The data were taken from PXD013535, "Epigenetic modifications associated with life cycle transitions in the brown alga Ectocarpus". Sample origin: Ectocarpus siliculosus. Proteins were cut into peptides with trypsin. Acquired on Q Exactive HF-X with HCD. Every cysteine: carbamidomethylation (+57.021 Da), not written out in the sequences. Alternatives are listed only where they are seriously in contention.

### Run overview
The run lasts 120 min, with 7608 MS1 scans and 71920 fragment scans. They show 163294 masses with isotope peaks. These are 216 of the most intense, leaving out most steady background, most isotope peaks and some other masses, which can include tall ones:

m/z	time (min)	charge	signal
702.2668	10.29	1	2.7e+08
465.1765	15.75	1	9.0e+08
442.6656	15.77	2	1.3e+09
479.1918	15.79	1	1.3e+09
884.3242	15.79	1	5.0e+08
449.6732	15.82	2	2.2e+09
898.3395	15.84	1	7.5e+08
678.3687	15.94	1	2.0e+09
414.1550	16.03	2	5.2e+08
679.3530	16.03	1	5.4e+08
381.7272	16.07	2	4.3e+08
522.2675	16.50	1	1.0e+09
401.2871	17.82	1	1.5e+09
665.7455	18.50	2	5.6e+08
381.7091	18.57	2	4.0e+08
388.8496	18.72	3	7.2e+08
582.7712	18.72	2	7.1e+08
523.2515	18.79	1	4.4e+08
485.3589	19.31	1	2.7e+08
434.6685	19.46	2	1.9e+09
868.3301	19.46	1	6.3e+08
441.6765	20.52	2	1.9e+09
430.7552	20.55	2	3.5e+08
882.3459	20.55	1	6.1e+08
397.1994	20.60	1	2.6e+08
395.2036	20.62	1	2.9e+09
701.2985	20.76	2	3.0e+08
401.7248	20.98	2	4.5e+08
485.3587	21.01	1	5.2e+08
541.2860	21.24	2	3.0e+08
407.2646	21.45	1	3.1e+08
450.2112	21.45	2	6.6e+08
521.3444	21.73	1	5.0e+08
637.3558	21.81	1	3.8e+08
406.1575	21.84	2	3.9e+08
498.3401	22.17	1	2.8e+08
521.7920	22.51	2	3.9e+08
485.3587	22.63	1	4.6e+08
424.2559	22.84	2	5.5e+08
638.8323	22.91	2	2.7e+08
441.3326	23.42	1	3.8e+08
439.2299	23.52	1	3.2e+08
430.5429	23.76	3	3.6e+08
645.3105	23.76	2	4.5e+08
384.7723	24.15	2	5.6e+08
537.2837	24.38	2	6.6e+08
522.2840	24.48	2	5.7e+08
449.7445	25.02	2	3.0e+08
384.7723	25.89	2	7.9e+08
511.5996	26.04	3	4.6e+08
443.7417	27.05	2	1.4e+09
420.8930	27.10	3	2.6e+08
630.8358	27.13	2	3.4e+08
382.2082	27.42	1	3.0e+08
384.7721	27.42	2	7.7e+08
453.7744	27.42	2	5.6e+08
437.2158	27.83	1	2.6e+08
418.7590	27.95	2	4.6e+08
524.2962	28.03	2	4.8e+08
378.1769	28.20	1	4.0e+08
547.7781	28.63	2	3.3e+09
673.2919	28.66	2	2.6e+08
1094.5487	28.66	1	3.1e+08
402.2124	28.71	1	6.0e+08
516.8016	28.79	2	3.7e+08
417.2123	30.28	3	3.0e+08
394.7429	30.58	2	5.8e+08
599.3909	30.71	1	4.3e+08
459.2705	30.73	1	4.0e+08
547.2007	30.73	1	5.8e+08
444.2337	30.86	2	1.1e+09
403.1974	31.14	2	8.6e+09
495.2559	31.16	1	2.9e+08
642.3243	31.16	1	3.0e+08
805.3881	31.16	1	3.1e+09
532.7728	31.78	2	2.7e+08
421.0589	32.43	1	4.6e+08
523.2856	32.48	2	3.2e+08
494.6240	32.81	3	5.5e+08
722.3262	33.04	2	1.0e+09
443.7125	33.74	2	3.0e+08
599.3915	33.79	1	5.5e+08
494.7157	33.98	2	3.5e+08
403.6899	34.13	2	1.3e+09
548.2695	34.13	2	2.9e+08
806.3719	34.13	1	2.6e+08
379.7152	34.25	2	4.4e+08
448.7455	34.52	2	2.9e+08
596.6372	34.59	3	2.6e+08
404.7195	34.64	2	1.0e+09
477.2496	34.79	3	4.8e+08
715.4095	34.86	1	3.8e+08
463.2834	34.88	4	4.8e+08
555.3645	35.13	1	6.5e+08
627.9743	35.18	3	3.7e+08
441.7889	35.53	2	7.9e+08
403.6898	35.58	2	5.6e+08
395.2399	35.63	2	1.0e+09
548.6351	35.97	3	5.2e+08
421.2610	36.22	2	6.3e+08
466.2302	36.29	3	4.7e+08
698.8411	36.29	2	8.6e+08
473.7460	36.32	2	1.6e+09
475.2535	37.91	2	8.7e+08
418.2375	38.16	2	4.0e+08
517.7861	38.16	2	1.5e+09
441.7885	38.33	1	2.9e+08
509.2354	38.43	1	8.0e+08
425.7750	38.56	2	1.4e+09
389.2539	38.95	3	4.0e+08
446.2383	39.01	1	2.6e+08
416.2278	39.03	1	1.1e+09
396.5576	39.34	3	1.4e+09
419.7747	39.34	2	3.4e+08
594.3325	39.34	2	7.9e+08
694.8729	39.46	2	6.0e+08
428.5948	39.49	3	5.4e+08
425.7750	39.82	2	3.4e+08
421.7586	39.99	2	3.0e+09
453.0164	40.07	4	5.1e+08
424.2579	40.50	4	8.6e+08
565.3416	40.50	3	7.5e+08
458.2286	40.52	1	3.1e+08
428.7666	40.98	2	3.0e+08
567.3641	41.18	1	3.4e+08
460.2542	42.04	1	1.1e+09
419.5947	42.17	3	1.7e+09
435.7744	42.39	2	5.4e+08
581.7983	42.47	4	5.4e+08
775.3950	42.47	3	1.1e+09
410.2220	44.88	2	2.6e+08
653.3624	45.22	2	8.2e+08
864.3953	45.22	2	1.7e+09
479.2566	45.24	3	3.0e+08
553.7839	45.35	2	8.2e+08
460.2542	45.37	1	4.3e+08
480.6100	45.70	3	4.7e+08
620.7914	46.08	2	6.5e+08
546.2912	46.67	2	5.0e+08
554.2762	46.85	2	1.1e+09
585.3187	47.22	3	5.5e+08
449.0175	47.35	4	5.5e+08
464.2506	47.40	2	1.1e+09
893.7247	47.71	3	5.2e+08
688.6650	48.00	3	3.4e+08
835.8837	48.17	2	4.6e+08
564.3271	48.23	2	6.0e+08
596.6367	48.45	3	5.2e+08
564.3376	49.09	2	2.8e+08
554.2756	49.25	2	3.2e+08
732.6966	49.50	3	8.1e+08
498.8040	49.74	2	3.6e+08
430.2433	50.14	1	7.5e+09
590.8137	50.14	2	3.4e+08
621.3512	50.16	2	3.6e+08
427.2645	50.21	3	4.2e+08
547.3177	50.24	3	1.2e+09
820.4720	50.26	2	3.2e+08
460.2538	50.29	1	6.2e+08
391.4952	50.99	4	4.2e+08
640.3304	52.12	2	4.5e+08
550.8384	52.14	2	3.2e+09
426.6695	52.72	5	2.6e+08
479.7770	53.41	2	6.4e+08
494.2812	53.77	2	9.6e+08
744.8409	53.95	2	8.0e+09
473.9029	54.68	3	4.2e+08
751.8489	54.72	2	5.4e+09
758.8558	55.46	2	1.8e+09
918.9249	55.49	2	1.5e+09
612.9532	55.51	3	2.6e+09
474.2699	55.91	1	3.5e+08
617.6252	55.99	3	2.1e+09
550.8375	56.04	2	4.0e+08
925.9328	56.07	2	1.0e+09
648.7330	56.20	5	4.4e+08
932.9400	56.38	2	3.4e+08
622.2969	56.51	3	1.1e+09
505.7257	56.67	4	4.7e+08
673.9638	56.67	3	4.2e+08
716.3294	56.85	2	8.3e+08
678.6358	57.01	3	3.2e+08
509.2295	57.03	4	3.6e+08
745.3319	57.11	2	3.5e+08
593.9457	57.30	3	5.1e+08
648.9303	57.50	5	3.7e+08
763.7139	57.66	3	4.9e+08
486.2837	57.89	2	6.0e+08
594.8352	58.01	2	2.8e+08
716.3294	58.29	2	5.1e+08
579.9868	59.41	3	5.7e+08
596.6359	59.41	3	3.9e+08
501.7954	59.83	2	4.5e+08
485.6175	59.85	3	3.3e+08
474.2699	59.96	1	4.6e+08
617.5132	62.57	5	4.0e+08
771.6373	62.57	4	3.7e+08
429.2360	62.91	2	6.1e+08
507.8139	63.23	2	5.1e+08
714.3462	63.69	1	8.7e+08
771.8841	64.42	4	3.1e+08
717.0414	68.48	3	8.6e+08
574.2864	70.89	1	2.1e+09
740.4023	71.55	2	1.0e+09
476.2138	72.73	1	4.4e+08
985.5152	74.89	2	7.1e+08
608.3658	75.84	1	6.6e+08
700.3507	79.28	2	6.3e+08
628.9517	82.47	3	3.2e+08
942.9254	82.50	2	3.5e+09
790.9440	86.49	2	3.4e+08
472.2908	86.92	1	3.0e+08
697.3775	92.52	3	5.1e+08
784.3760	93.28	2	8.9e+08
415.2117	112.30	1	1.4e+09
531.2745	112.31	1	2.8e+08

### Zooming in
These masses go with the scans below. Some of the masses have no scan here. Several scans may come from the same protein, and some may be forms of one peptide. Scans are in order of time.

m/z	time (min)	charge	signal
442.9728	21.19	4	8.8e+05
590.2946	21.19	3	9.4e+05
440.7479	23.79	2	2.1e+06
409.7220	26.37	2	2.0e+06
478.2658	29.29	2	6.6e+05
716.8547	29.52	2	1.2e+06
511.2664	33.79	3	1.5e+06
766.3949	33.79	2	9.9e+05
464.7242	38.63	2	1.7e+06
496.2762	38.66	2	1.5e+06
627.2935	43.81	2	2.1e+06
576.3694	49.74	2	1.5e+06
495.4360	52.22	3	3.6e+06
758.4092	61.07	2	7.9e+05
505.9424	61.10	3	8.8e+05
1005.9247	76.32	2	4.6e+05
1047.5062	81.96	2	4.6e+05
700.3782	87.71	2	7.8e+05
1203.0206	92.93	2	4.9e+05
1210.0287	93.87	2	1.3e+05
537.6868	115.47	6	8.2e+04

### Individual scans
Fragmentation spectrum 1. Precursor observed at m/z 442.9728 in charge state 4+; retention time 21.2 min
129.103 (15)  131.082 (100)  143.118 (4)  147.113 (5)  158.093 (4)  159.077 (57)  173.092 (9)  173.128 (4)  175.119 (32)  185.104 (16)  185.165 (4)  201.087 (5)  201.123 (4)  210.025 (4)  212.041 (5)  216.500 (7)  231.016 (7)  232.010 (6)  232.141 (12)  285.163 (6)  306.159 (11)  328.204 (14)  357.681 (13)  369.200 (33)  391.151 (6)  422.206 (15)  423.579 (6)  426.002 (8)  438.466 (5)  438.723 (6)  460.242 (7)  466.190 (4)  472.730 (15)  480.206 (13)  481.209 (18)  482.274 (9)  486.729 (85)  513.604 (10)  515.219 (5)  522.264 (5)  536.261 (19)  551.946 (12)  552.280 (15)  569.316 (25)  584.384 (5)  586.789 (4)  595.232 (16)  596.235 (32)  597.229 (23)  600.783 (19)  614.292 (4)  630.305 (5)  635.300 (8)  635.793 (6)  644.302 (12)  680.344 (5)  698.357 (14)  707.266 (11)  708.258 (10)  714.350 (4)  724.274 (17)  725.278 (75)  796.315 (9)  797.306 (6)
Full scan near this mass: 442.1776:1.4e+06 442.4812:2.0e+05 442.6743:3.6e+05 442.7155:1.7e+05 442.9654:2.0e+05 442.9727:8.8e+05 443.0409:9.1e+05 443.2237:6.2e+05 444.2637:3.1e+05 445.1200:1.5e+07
Possible identities:
1. RRGEEGTGEVESLHGR, confident
Marked peaks:
- y1-NH3, 158.093
- y1, 175.119
- y3(2+), 185.104
- y2, 232.141
- y5(2+), 285.163
- y3, 369.200
- b8(2+), 422.206
- precursor-H2O(4+), 438.466
- precursor-NH3(4+), 438.723
- y4, 482.274
- b9(2+), 486.729
- b10(2+), 536.261
- y5-NH3, 552.280
- y5, 569.316
- b11(2+), 600.783
- b12-H2O(2+), 635.300
- y12(2+), 635.793
- b12(2+), 644.302
- y6-H2O, 680.344
- y6, 698.357

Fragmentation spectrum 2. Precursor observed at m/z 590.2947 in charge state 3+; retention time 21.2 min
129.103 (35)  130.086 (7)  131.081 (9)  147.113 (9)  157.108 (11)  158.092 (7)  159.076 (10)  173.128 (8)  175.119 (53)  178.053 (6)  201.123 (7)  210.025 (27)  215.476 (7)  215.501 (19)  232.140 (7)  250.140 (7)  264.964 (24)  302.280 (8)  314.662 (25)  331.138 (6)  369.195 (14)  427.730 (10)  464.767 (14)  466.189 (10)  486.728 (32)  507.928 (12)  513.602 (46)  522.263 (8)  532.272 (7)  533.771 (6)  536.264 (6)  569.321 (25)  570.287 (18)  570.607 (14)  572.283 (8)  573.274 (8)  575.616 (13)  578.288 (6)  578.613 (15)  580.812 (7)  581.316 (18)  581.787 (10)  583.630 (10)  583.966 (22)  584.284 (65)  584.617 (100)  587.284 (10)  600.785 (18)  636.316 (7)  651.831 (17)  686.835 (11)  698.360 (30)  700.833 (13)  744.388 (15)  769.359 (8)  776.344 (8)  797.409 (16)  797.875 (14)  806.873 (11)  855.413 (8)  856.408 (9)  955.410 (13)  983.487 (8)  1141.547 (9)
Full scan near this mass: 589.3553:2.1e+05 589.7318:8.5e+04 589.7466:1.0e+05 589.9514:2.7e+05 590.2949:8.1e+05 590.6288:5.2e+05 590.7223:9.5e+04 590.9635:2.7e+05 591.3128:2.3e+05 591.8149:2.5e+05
The same neutral mass as scan 1, in a different charge state and at about the same time. Shared peaks include scan 1's b9(2+), b10(2+), b11(2+), y1, y2, y3, y5 and y6.
Possible identities:
1. RRGEEGTGEVESLHGR, confident
Marked peaks:
- internal GT-CO, 131.081
- b2(2+), 157.108
- y1-NH3, 158.092
- internal GT, 159.076
- internal SL-CO, 173.128
- y1, 175.119
- internal SL, 201.123
- y2, 232.140
- b4(2+), 250.140
- b5(2+), 314.662
- y3, 369.195
- b9(2+), 486.728
- y10-H2O(2+), 533.771
- b10(2+), 536.264
- y5, 569.321
- precursor-H2O(3+), 584.284
- precursor-NH3(3+), 584.617
- b11(2+), 600.785
- y6, 698.360
- b13(2+), 700.833
- b14(2+), 769.359
- b15(2+), 797.875
- y15(2+), 806.873
- b9-NH3, 955.410
- y9, 983.487
- y11, 1141.547

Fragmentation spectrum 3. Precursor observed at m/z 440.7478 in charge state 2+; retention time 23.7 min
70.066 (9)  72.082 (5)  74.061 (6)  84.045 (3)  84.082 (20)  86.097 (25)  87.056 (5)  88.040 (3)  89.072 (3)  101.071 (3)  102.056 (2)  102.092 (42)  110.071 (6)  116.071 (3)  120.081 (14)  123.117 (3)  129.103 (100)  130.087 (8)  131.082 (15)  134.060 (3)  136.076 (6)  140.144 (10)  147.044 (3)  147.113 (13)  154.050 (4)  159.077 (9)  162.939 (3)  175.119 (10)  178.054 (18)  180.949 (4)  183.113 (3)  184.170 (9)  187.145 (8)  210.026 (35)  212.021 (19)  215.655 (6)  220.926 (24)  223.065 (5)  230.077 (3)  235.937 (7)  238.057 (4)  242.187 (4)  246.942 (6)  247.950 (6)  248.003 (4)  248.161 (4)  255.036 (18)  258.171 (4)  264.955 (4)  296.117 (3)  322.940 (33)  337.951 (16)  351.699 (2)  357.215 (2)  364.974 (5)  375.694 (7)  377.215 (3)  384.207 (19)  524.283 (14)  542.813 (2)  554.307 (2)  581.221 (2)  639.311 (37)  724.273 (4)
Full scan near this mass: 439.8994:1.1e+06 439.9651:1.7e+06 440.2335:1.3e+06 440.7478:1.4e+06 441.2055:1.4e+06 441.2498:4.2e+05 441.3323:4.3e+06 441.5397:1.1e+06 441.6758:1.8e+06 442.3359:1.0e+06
Possible identities:
1. LKDFTTR, likely
Marked peaks:
- imm. T, 74.061
- imm. K-NH3, 84.082
- imm. L/I, 86.097
- imm. D, 88.040
- imm. F, 120.081
- y1, 175.119
- b2, 242.187
- b3, 357.215
- y6-NH3(2+), 375.694
- y3, 377.215
- y6(2+), 384.207
- y4, 524.283
- y5, 639.311

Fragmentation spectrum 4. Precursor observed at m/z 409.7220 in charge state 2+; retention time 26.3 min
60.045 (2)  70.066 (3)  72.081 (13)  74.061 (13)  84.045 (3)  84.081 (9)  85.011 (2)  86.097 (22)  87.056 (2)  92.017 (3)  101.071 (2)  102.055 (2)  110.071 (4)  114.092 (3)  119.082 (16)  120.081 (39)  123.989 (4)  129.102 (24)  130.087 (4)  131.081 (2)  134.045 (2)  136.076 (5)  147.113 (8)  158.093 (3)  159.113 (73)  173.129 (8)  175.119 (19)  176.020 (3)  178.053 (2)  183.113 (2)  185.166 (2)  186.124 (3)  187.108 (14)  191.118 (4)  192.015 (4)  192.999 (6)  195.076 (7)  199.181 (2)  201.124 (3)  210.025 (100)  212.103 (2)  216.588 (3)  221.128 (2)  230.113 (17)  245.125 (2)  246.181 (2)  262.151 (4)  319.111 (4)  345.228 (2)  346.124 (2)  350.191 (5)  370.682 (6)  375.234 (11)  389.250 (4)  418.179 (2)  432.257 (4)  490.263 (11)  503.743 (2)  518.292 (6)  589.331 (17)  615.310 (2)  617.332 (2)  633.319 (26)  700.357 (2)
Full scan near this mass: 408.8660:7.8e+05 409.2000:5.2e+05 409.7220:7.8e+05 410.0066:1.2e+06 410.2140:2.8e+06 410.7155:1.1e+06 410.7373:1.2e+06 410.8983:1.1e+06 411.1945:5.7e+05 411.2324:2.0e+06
Possible identities:
1. TQVDLSR, probable
Marked peaks:
- imm. S, 60.045
- imm. V, 72.081
- a1, 74.061
- imm. Q-NH3, 84.045
- imm. L/I, 86.097
- imm. Q, 101.071
- y1-NH3, 158.093
- y1, 175.119
- b2-H2O, 212.103
- b2, 230.113
- y2-NH3, 245.125
- y2, 262.151
- y6-H2O(2+), 350.191
- y3, 375.234
- y4, 490.263
- y5, 589.331
- y6-NH3, 700.357

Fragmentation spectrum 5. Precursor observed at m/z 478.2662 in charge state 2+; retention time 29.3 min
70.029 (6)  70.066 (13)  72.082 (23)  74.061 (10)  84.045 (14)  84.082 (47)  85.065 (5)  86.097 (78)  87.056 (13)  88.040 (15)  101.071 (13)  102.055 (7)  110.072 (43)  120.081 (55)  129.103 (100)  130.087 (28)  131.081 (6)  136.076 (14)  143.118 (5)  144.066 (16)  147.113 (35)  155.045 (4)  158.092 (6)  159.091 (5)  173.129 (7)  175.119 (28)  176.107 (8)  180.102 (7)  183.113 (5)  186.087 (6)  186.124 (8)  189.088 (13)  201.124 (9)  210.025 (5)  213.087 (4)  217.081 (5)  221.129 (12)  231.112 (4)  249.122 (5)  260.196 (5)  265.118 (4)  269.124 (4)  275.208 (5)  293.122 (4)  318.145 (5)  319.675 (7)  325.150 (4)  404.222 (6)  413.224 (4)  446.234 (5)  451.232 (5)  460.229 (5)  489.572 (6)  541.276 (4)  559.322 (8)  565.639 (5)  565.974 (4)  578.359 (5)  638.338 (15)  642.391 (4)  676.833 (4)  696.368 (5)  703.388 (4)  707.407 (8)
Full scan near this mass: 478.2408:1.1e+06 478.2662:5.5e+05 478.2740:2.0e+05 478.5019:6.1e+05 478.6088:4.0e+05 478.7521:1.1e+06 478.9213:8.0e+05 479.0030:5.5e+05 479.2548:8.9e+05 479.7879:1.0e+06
Possible identities:
1. FTEVGFKK, possible
Marked peaks:
- imm. V, 72.082
- imm. T, 74.061
- imm. E-H2O, 84.045
- imm. K-NH3, 84.082
- imm. E, 102.055
- imm. F, 120.081
- y1-H2O, 129.103
- y1-NH3, 130.087
- y1, 147.113
- a2, 221.129
- b2-H2O, 231.112
- b2, 249.122
- y2, 275.208
- y5, 578.359
- y6, 707.407

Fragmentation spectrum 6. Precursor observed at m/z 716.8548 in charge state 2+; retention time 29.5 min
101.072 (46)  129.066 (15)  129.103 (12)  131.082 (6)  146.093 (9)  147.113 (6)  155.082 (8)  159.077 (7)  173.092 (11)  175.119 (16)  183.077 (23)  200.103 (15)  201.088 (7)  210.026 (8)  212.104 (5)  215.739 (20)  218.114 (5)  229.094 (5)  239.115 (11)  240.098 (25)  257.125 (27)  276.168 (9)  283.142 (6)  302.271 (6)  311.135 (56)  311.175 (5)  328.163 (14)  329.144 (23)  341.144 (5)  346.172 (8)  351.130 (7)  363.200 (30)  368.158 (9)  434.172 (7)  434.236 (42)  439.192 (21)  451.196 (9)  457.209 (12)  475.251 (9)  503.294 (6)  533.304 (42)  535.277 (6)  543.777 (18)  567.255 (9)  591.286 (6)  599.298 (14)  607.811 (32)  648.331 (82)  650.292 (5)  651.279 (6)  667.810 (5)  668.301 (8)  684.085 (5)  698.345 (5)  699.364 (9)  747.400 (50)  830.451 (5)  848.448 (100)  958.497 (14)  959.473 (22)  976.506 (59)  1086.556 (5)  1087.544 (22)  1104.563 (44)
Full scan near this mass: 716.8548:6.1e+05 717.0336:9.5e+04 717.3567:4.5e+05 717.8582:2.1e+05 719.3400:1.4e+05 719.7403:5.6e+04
Possible identities:
1. EAQQQTVDVASTR, confident
Marked peaks:
- imm. Q, 101.072
- internal AS-CO, 131.082
- internal AS, 159.077
- a2, 173.092
- y1, 175.119
- b2-H2O, 183.077
- internal AQ, 200.103
- b2, 201.088
- internal QQ, 257.125
- y2, 276.168
- b3-H2O, 311.135
- internal AQQ, 328.163
- b3, 329.144
- y3-NH3, 346.172
- y3, 363.200
- y4, 434.236
- b4-H2O, 439.192
- b4, 457.209
- y5, 533.304
- y10-H2O(2+), 543.777
- b5-H2O, 567.255
- y11-H2O(2+), 607.811
- y6, 648.331
- b6-H2O, 668.301
- y7, 747.400
- y8, 848.448
- y9-H2O, 958.497
- y9-NH3, 959.473
- y9, 976.506
- y10-H2O, 1086.556
- y10-NH3, 1087.544
- y10, 1104.563

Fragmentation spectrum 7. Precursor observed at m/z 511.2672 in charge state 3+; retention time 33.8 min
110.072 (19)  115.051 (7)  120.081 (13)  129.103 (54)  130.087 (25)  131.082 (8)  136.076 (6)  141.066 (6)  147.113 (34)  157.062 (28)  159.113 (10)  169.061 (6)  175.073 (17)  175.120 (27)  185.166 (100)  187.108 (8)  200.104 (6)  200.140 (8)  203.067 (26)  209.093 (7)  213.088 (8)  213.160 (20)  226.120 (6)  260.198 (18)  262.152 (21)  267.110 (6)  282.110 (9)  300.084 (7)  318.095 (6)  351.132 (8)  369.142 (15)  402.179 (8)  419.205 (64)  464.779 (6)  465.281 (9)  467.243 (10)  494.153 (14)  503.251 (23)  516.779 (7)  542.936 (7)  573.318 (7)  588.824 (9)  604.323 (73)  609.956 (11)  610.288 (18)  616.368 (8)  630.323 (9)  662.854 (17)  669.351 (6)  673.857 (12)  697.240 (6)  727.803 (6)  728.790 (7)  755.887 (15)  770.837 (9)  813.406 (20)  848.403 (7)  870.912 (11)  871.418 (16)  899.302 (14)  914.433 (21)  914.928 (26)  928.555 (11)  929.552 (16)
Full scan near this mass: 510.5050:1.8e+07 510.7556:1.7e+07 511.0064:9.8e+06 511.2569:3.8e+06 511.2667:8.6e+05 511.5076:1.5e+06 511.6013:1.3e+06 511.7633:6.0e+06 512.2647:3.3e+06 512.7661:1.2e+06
Possible identities:
1. ANSNLVLTADRDSR, probable
Marked peaks:
- b2-NH3, 169.061
- y1, 175.120
- y2, 262.152
- y8(2+), 467.243
- y9(2+), 516.779
- y10(2+), 573.318
- y12(2+), 673.857

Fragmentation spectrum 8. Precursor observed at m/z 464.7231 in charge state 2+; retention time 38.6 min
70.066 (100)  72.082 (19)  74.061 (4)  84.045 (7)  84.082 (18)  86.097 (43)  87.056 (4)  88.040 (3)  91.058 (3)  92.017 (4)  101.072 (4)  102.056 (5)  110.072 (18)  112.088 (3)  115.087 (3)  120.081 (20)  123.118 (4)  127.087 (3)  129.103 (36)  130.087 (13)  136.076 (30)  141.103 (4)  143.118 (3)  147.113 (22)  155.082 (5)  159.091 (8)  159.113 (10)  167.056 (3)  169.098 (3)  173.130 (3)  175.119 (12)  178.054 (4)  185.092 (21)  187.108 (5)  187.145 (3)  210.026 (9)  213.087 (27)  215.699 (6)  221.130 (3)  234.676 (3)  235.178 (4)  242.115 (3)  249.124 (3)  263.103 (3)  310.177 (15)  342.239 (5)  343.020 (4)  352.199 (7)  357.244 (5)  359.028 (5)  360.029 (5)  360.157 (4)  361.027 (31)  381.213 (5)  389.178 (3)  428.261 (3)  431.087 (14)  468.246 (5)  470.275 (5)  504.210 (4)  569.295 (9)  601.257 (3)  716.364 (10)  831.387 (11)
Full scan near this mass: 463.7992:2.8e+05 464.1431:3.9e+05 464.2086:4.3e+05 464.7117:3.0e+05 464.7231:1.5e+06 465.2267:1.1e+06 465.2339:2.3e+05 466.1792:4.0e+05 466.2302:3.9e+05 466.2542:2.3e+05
Possible identities:
1. PDFTSAYK, confident
Marked peaks:
- imm. P, 70.066
- imm. T, 74.061
- imm. K-NH3, 84.082
- imm. D, 88.040
- imm. F, 120.081
- y1-H2O, 129.103
- y1-NH3, 130.087
- imm. Y, 136.076
- y1, 147.113
- a2, 185.092
- b2, 213.087
- internal FT-CO, 221.130
- internal FT, 249.124
- internal DF, 263.103
- y2, 310.177
- b3, 360.157
- y3, 381.213
- y4, 468.246
- y5, 569.295
- y6, 716.364
- y7, 831.387

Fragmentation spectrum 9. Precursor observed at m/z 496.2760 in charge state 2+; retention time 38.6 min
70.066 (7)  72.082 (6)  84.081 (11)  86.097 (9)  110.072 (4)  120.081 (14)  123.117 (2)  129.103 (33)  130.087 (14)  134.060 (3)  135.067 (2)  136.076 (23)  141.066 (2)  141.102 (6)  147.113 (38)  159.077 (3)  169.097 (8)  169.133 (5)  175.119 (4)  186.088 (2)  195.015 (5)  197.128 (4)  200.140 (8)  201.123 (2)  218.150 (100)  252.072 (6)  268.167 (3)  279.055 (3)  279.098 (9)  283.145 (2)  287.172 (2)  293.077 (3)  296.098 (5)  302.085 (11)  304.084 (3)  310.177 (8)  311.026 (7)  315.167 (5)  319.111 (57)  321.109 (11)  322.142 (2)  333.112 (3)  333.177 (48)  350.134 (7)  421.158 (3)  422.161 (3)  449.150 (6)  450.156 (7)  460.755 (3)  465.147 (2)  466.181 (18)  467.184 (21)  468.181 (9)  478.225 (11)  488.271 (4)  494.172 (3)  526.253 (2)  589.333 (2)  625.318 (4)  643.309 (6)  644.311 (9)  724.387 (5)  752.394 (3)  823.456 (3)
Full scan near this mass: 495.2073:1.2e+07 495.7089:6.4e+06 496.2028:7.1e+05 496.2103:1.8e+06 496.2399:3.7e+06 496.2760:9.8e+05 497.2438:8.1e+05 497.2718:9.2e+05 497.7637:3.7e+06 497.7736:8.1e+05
Possible identities:
1. APVVVTDYK, confident
Marked peaks:
- imm. P, 70.066
- imm. V, 72.082
- imm. K-NH3, 84.081
- y1-H2O, 129.103
- y1-NH3, 130.087
- imm. Y, 136.076
- a2, 141.102
- y1, 147.113
- b2, 169.097
- b3, 268.167
- y2, 310.177
- y8(2+), 460.755
- y4, 526.253
- y5, 625.318
- y6, 724.387
- y7, 823.456

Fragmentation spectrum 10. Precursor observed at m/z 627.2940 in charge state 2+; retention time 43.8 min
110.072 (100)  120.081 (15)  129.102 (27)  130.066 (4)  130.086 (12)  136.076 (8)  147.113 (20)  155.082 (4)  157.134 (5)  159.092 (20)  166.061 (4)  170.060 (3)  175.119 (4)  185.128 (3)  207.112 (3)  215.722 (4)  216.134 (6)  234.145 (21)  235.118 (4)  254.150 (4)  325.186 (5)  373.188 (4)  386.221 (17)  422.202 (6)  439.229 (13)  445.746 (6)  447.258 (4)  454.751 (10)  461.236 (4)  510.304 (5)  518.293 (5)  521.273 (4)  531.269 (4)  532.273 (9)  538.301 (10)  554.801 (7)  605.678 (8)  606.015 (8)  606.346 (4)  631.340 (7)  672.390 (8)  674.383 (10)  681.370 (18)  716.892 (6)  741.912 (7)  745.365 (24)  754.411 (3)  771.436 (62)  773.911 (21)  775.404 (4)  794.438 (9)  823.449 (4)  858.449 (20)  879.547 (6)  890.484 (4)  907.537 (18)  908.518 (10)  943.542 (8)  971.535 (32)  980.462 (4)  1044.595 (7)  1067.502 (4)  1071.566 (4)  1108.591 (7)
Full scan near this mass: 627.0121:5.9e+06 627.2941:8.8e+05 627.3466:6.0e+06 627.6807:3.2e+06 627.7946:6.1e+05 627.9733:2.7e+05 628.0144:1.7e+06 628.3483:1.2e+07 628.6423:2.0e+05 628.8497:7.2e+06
Possible identities:
1. WSDAYVAGADAK, probable
Marked peaks:
- y1-H2O, 129.102
- y1-NH3, 130.086
- imm. Y, 136.076
- y1, 147.113
- imm. W, 159.092
- y5, 461.236
- y6, 532.273
- y7, 631.340
- y10, 980.462
- y11, 1067.502
Looks chimeric with: RQM(ox)VVDIIHPGVANVSK, charge 3, m/z 627.01; its peaks: y2 234.145, y4 447.258, y5 518.293, b4 531.269, y7 674.383, b6 745.365, y8 771.436, b7 858.449, b8 971.535, b9 1108.591

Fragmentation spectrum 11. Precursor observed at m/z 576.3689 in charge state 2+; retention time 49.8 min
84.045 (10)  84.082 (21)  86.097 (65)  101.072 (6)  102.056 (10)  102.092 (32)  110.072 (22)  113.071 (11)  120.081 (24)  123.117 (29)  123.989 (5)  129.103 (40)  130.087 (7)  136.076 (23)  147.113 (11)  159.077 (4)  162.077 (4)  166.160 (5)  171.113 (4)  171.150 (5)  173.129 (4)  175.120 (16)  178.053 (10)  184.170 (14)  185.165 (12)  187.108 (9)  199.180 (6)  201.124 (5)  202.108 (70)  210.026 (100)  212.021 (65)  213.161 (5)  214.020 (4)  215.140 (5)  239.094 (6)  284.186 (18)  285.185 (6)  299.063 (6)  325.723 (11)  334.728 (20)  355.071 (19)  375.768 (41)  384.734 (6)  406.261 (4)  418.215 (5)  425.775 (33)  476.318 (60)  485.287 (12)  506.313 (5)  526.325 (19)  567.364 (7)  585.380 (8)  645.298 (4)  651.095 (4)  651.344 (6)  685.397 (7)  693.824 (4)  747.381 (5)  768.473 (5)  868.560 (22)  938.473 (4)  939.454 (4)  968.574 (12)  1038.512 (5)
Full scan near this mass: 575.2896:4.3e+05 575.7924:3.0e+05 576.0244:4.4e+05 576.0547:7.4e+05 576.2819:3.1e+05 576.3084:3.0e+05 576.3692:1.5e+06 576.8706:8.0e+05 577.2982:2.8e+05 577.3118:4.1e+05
Possible identities: unknown

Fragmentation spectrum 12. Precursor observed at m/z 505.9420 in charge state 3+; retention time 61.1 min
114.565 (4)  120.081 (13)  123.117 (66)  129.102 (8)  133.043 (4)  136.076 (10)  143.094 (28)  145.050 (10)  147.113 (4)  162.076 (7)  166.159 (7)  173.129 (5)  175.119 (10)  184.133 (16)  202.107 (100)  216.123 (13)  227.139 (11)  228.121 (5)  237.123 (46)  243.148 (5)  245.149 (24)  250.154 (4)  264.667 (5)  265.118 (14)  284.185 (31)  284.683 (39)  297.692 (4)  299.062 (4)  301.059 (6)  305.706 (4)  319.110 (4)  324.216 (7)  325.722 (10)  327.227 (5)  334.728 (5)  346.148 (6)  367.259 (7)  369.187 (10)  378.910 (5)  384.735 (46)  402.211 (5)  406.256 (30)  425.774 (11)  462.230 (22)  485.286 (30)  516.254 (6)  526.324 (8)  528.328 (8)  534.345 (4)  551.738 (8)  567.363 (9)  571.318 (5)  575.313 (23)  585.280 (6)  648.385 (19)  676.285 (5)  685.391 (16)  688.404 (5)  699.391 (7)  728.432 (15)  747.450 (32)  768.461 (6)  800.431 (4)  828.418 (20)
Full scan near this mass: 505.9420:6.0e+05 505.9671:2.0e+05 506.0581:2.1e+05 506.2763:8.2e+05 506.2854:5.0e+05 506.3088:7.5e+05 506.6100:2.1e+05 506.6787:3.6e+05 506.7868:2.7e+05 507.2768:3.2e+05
Possible identities:
1. SIRDVQEILSEAR, probable
Marked peaks:
- a2, 173.129
- y1, 175.119
- y4, 462.230
- b5, 571.318
- y5, 575.313
- y6, 688.404
- b7, 828.418

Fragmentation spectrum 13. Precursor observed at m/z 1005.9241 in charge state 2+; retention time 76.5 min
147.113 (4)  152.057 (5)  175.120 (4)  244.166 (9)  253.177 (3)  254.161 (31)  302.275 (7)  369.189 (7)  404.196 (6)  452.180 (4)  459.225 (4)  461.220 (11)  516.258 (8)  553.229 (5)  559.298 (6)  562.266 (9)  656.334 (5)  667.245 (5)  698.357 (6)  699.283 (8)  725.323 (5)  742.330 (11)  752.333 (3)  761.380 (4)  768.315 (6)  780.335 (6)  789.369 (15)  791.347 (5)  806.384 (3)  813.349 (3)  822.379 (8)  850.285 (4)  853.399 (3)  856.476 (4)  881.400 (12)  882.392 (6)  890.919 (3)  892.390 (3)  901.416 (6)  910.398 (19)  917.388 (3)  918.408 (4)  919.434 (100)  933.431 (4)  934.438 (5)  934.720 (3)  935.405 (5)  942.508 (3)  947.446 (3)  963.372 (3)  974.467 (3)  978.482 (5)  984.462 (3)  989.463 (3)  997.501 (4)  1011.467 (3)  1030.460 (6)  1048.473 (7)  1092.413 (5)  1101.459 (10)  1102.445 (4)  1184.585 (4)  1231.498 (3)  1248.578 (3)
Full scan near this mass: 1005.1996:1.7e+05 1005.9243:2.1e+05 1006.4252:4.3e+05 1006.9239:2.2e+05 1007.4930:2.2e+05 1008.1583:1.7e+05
Possible identities: unknown

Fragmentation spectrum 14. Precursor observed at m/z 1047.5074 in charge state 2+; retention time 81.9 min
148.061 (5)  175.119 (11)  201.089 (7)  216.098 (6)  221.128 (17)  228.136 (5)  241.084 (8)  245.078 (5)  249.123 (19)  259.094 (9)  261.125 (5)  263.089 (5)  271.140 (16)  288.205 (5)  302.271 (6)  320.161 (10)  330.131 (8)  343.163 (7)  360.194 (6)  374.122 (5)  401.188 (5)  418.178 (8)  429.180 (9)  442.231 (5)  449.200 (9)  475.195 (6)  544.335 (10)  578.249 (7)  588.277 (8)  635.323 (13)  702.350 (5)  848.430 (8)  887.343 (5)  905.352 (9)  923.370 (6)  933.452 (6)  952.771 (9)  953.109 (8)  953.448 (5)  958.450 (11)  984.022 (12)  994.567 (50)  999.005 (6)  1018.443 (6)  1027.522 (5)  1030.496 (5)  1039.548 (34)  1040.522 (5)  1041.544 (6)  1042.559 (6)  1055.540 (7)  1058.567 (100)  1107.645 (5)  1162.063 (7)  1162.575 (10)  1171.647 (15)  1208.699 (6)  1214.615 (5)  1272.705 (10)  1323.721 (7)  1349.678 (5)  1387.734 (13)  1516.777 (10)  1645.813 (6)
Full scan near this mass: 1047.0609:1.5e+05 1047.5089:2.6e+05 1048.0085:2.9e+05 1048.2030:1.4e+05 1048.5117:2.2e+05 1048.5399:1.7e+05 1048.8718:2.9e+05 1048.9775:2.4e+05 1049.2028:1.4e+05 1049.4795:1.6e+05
Possible identities:
1. TFAEEEDTLPLNVAM(ox)ELR, confident
Marked peaks:
- y1, 175.119
- internal AE, 201.089
- a2, 221.128
- internal LN, 228.136
- internal EE-H2O, 241.084
- internal ED, 245.078
- b2, 249.123
- internal EE, 259.094
- y2, 288.205
- b3, 320.161
- internal AEE, 330.131
- internal EED, 374.122
- b4, 449.200
- b5, 578.249
- y5, 635.323
- y7, 848.430
- b8-H2O, 905.352
- b8, 923.370
- y9-CH4SO, 994.567
- b9-H2O, 1018.443
- y9-NH3, 1041.544
- y9, 1058.567
- y10, 1171.647
- y11-CH4SO, 1208.699
- y11, 1272.705
- y12, 1387.734
- y13, 1516.777
- y14, 1645.813

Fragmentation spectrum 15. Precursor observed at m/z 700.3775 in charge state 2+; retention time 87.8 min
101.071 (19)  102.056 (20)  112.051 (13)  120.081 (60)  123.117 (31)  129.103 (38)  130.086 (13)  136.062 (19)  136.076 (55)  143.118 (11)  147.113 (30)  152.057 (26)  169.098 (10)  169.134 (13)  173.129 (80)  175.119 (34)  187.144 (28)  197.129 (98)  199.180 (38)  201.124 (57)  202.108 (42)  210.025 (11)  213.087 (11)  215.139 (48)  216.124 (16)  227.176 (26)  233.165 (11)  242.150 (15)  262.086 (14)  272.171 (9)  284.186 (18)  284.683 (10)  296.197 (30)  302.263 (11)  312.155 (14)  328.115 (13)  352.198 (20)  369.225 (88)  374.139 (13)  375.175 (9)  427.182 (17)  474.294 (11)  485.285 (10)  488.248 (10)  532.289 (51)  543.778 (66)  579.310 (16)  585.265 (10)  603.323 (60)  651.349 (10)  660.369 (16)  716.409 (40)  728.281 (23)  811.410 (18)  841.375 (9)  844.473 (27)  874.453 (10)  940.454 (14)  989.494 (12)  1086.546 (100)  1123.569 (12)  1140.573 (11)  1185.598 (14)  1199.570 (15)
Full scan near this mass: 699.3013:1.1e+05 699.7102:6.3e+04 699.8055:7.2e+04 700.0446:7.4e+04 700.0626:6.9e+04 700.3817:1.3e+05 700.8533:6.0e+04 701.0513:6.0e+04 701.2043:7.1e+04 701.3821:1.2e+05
Possible identities:
1. ITVPDDVWDLVK, confident
Marked peaks:
- y1-H2O, 129.103
- y1-NH3, 130.086
- y1, 147.113
- a2, 187.144
- b2-H2O, 197.129
- b2, 215.139
- b3-H2O, 296.197
- internal VPD, 312.155
- internal PDD, 328.115
- internal VPDD, 427.182
- y4, 474.294
- y9(2+), 543.778
- y5, 660.369
- y7, 874.453
- y8, 989.494
- y9, 1086.546
- y10, 1185.598
Looks chimeric with: ILESGPVDLESLQLAYPPR, charge 3, m/z 699.71; its peaks: y1 175.119, b2 227.176, y2 272.171, y3 369.225, y4 532.289, y5 603.323, y6 716.409, b11 1140.573

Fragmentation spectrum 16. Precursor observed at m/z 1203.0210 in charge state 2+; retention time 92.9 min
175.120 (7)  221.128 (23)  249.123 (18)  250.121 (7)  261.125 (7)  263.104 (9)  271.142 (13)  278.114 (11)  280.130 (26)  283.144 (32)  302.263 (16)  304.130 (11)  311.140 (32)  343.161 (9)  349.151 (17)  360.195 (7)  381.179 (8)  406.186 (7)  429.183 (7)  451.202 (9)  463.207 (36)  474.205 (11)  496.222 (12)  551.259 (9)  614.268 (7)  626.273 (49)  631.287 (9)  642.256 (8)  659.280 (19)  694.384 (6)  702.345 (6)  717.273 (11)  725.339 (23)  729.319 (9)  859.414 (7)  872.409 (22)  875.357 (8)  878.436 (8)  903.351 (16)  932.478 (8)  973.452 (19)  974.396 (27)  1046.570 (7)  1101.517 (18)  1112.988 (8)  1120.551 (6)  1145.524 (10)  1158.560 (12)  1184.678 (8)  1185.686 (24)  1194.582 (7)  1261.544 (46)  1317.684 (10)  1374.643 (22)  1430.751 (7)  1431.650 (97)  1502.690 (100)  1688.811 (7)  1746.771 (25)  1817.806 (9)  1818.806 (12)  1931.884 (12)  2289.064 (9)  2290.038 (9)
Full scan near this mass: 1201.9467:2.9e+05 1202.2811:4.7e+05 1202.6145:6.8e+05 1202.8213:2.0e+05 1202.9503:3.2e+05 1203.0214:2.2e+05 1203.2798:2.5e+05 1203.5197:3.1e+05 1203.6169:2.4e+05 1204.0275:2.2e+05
Possible identities:
1. RDNNETSDSIEIGNNDNNNNR, possible
Marked peaks:
- y1, 175.120
- y5-NH3, 614.268
- y5, 631.287
- y8, 974.396
- b11, 1261.544
- b13, 1431.650

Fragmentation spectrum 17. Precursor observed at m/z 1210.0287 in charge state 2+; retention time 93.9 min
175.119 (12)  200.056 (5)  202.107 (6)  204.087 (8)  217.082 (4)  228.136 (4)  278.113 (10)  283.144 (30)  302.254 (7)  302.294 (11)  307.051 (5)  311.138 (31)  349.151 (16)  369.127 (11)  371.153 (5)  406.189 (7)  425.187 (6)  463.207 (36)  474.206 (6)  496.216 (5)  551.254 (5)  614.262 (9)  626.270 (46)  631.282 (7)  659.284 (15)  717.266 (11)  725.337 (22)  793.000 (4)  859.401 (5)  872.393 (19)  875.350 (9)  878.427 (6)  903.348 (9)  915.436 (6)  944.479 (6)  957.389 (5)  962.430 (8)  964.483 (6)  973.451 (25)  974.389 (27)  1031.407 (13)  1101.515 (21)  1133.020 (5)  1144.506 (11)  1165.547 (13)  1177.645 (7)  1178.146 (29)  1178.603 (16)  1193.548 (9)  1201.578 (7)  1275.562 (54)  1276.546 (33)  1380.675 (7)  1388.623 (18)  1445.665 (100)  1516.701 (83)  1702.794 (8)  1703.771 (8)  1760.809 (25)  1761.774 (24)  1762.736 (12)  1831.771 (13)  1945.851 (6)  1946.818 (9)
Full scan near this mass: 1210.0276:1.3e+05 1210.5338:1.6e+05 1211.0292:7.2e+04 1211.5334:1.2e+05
Possible identities:
1. R(me)DNNETSDSIEIGNNDNNNNR, possible
Marked peaks:
- y1, 175.119
- y5-NH3, 614.262
- y5, 631.282
- y8-NH3, 957.389
- y8, 974.389
- y9, 1031.407
- y10, 1144.506
- b11, 1275.562
- b12, 1388.623
- b13, 1445.665

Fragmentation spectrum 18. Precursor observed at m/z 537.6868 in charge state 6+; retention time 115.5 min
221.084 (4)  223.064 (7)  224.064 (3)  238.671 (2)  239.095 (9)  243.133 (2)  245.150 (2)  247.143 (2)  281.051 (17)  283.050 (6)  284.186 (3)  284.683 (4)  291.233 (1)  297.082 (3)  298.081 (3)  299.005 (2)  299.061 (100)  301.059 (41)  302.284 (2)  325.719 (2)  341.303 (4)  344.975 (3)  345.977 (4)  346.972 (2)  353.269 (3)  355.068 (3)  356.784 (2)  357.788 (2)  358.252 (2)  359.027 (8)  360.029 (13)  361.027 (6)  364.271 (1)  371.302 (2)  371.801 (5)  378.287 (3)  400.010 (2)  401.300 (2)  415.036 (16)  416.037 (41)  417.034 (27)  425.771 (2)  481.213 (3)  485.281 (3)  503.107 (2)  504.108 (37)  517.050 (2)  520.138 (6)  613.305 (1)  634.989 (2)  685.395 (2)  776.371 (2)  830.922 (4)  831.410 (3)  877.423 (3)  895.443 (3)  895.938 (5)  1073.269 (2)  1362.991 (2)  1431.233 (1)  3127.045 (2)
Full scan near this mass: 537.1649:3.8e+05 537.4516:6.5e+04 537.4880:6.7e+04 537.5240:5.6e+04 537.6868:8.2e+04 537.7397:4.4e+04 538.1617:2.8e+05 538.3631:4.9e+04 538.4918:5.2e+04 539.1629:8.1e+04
Possible identities: no confident match

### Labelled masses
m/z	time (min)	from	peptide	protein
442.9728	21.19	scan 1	RRGEEGTGEVESLHGR	RNA helicase (D8LHW4)
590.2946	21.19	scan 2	RRGEEGTGEVESLHGR	RNA helicase (D8LHW4)
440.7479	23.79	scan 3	LKDFTTR (uncertain)	FAD linked oxidase domain-containing protein (D7G3R7), if the peptide is right
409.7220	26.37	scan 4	TQVDLSR	FAD linked oxidase domain-containing protein (D7G3R7)
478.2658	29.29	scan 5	FTEVGFKK (only a guess)	Uncharacterized protein (D8LR21), if the peptide is right
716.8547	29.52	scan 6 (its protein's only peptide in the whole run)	EAQQQTVDVASTR	Uncharacterized protein (D7FJR0) (rests on one peptide)
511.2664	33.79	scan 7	ANSNLVLTADRDSR	RNA helicase (D8LHW4)
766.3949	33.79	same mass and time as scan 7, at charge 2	ANSNLVLTADRDSR	RNA helicase (D8LHW4)
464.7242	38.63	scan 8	PDFTSAYK	FAD linked oxidase domain-containing protein (D7G3R7)
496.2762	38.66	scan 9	APVVVTDYK	Uncharacterized protein (D8LR21)
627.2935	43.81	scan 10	WSDAYVAGADAK	FAD linked oxidase domain-containing protein (D7G3R7)
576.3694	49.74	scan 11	unknown	-
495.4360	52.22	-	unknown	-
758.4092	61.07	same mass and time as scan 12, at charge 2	SIRDVQEILSEAR	FAD linked oxidase domain-containing protein (D7G3R7)
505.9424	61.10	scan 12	SIRDVQEILSEAR	FAD linked oxidase domain-containing protein (D7G3R7)
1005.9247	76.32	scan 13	unknown	-
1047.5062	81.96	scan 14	TFAEEEDTLPLNVAM(ox)ELR	FAD linked oxidase domain-containing protein (D7G3R7)
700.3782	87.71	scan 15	ITVPDDVWDLVK	Uncharacterized protein (D8LR21)
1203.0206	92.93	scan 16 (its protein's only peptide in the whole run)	RDNNETSDSIEIGNNDNNNNR (only a guess)	Uncharacterized protein (D7FWF6), if the peptide is right (rests on one peptide)
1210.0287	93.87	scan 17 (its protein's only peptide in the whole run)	R(me)DNNETSDSIEIGNNDNNNNR (only a guess)	Uncharacterized protein (D7FWF6), if the peptide is right (rests on one peptide)
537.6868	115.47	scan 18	unknown	-

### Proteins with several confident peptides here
- Scans 1, 2 and 7: 2 peptides of RNA helicase (Esi_0020_0094, D8LHW4). These scans cover residues 15-44 of its 2195 residues.
- Scans 4, 8, 10, 12 and 14: 5 peptides of FAD linked oxidase domain-containing protein (Esi_0523_0007, D7G3R7). These scans cover residues 91-103, 221-227, 448-455, 466-483 and 547-558 of its 594 residues. Scan 3 may belong here too.
- Scans 9 and 15: 2 peptides of Uncharacterized protein (Esi_0062_0007, D8LR21). These scans cover residues 34-42 and 291-302 of its 463 residues. Scan 5 may belong here too.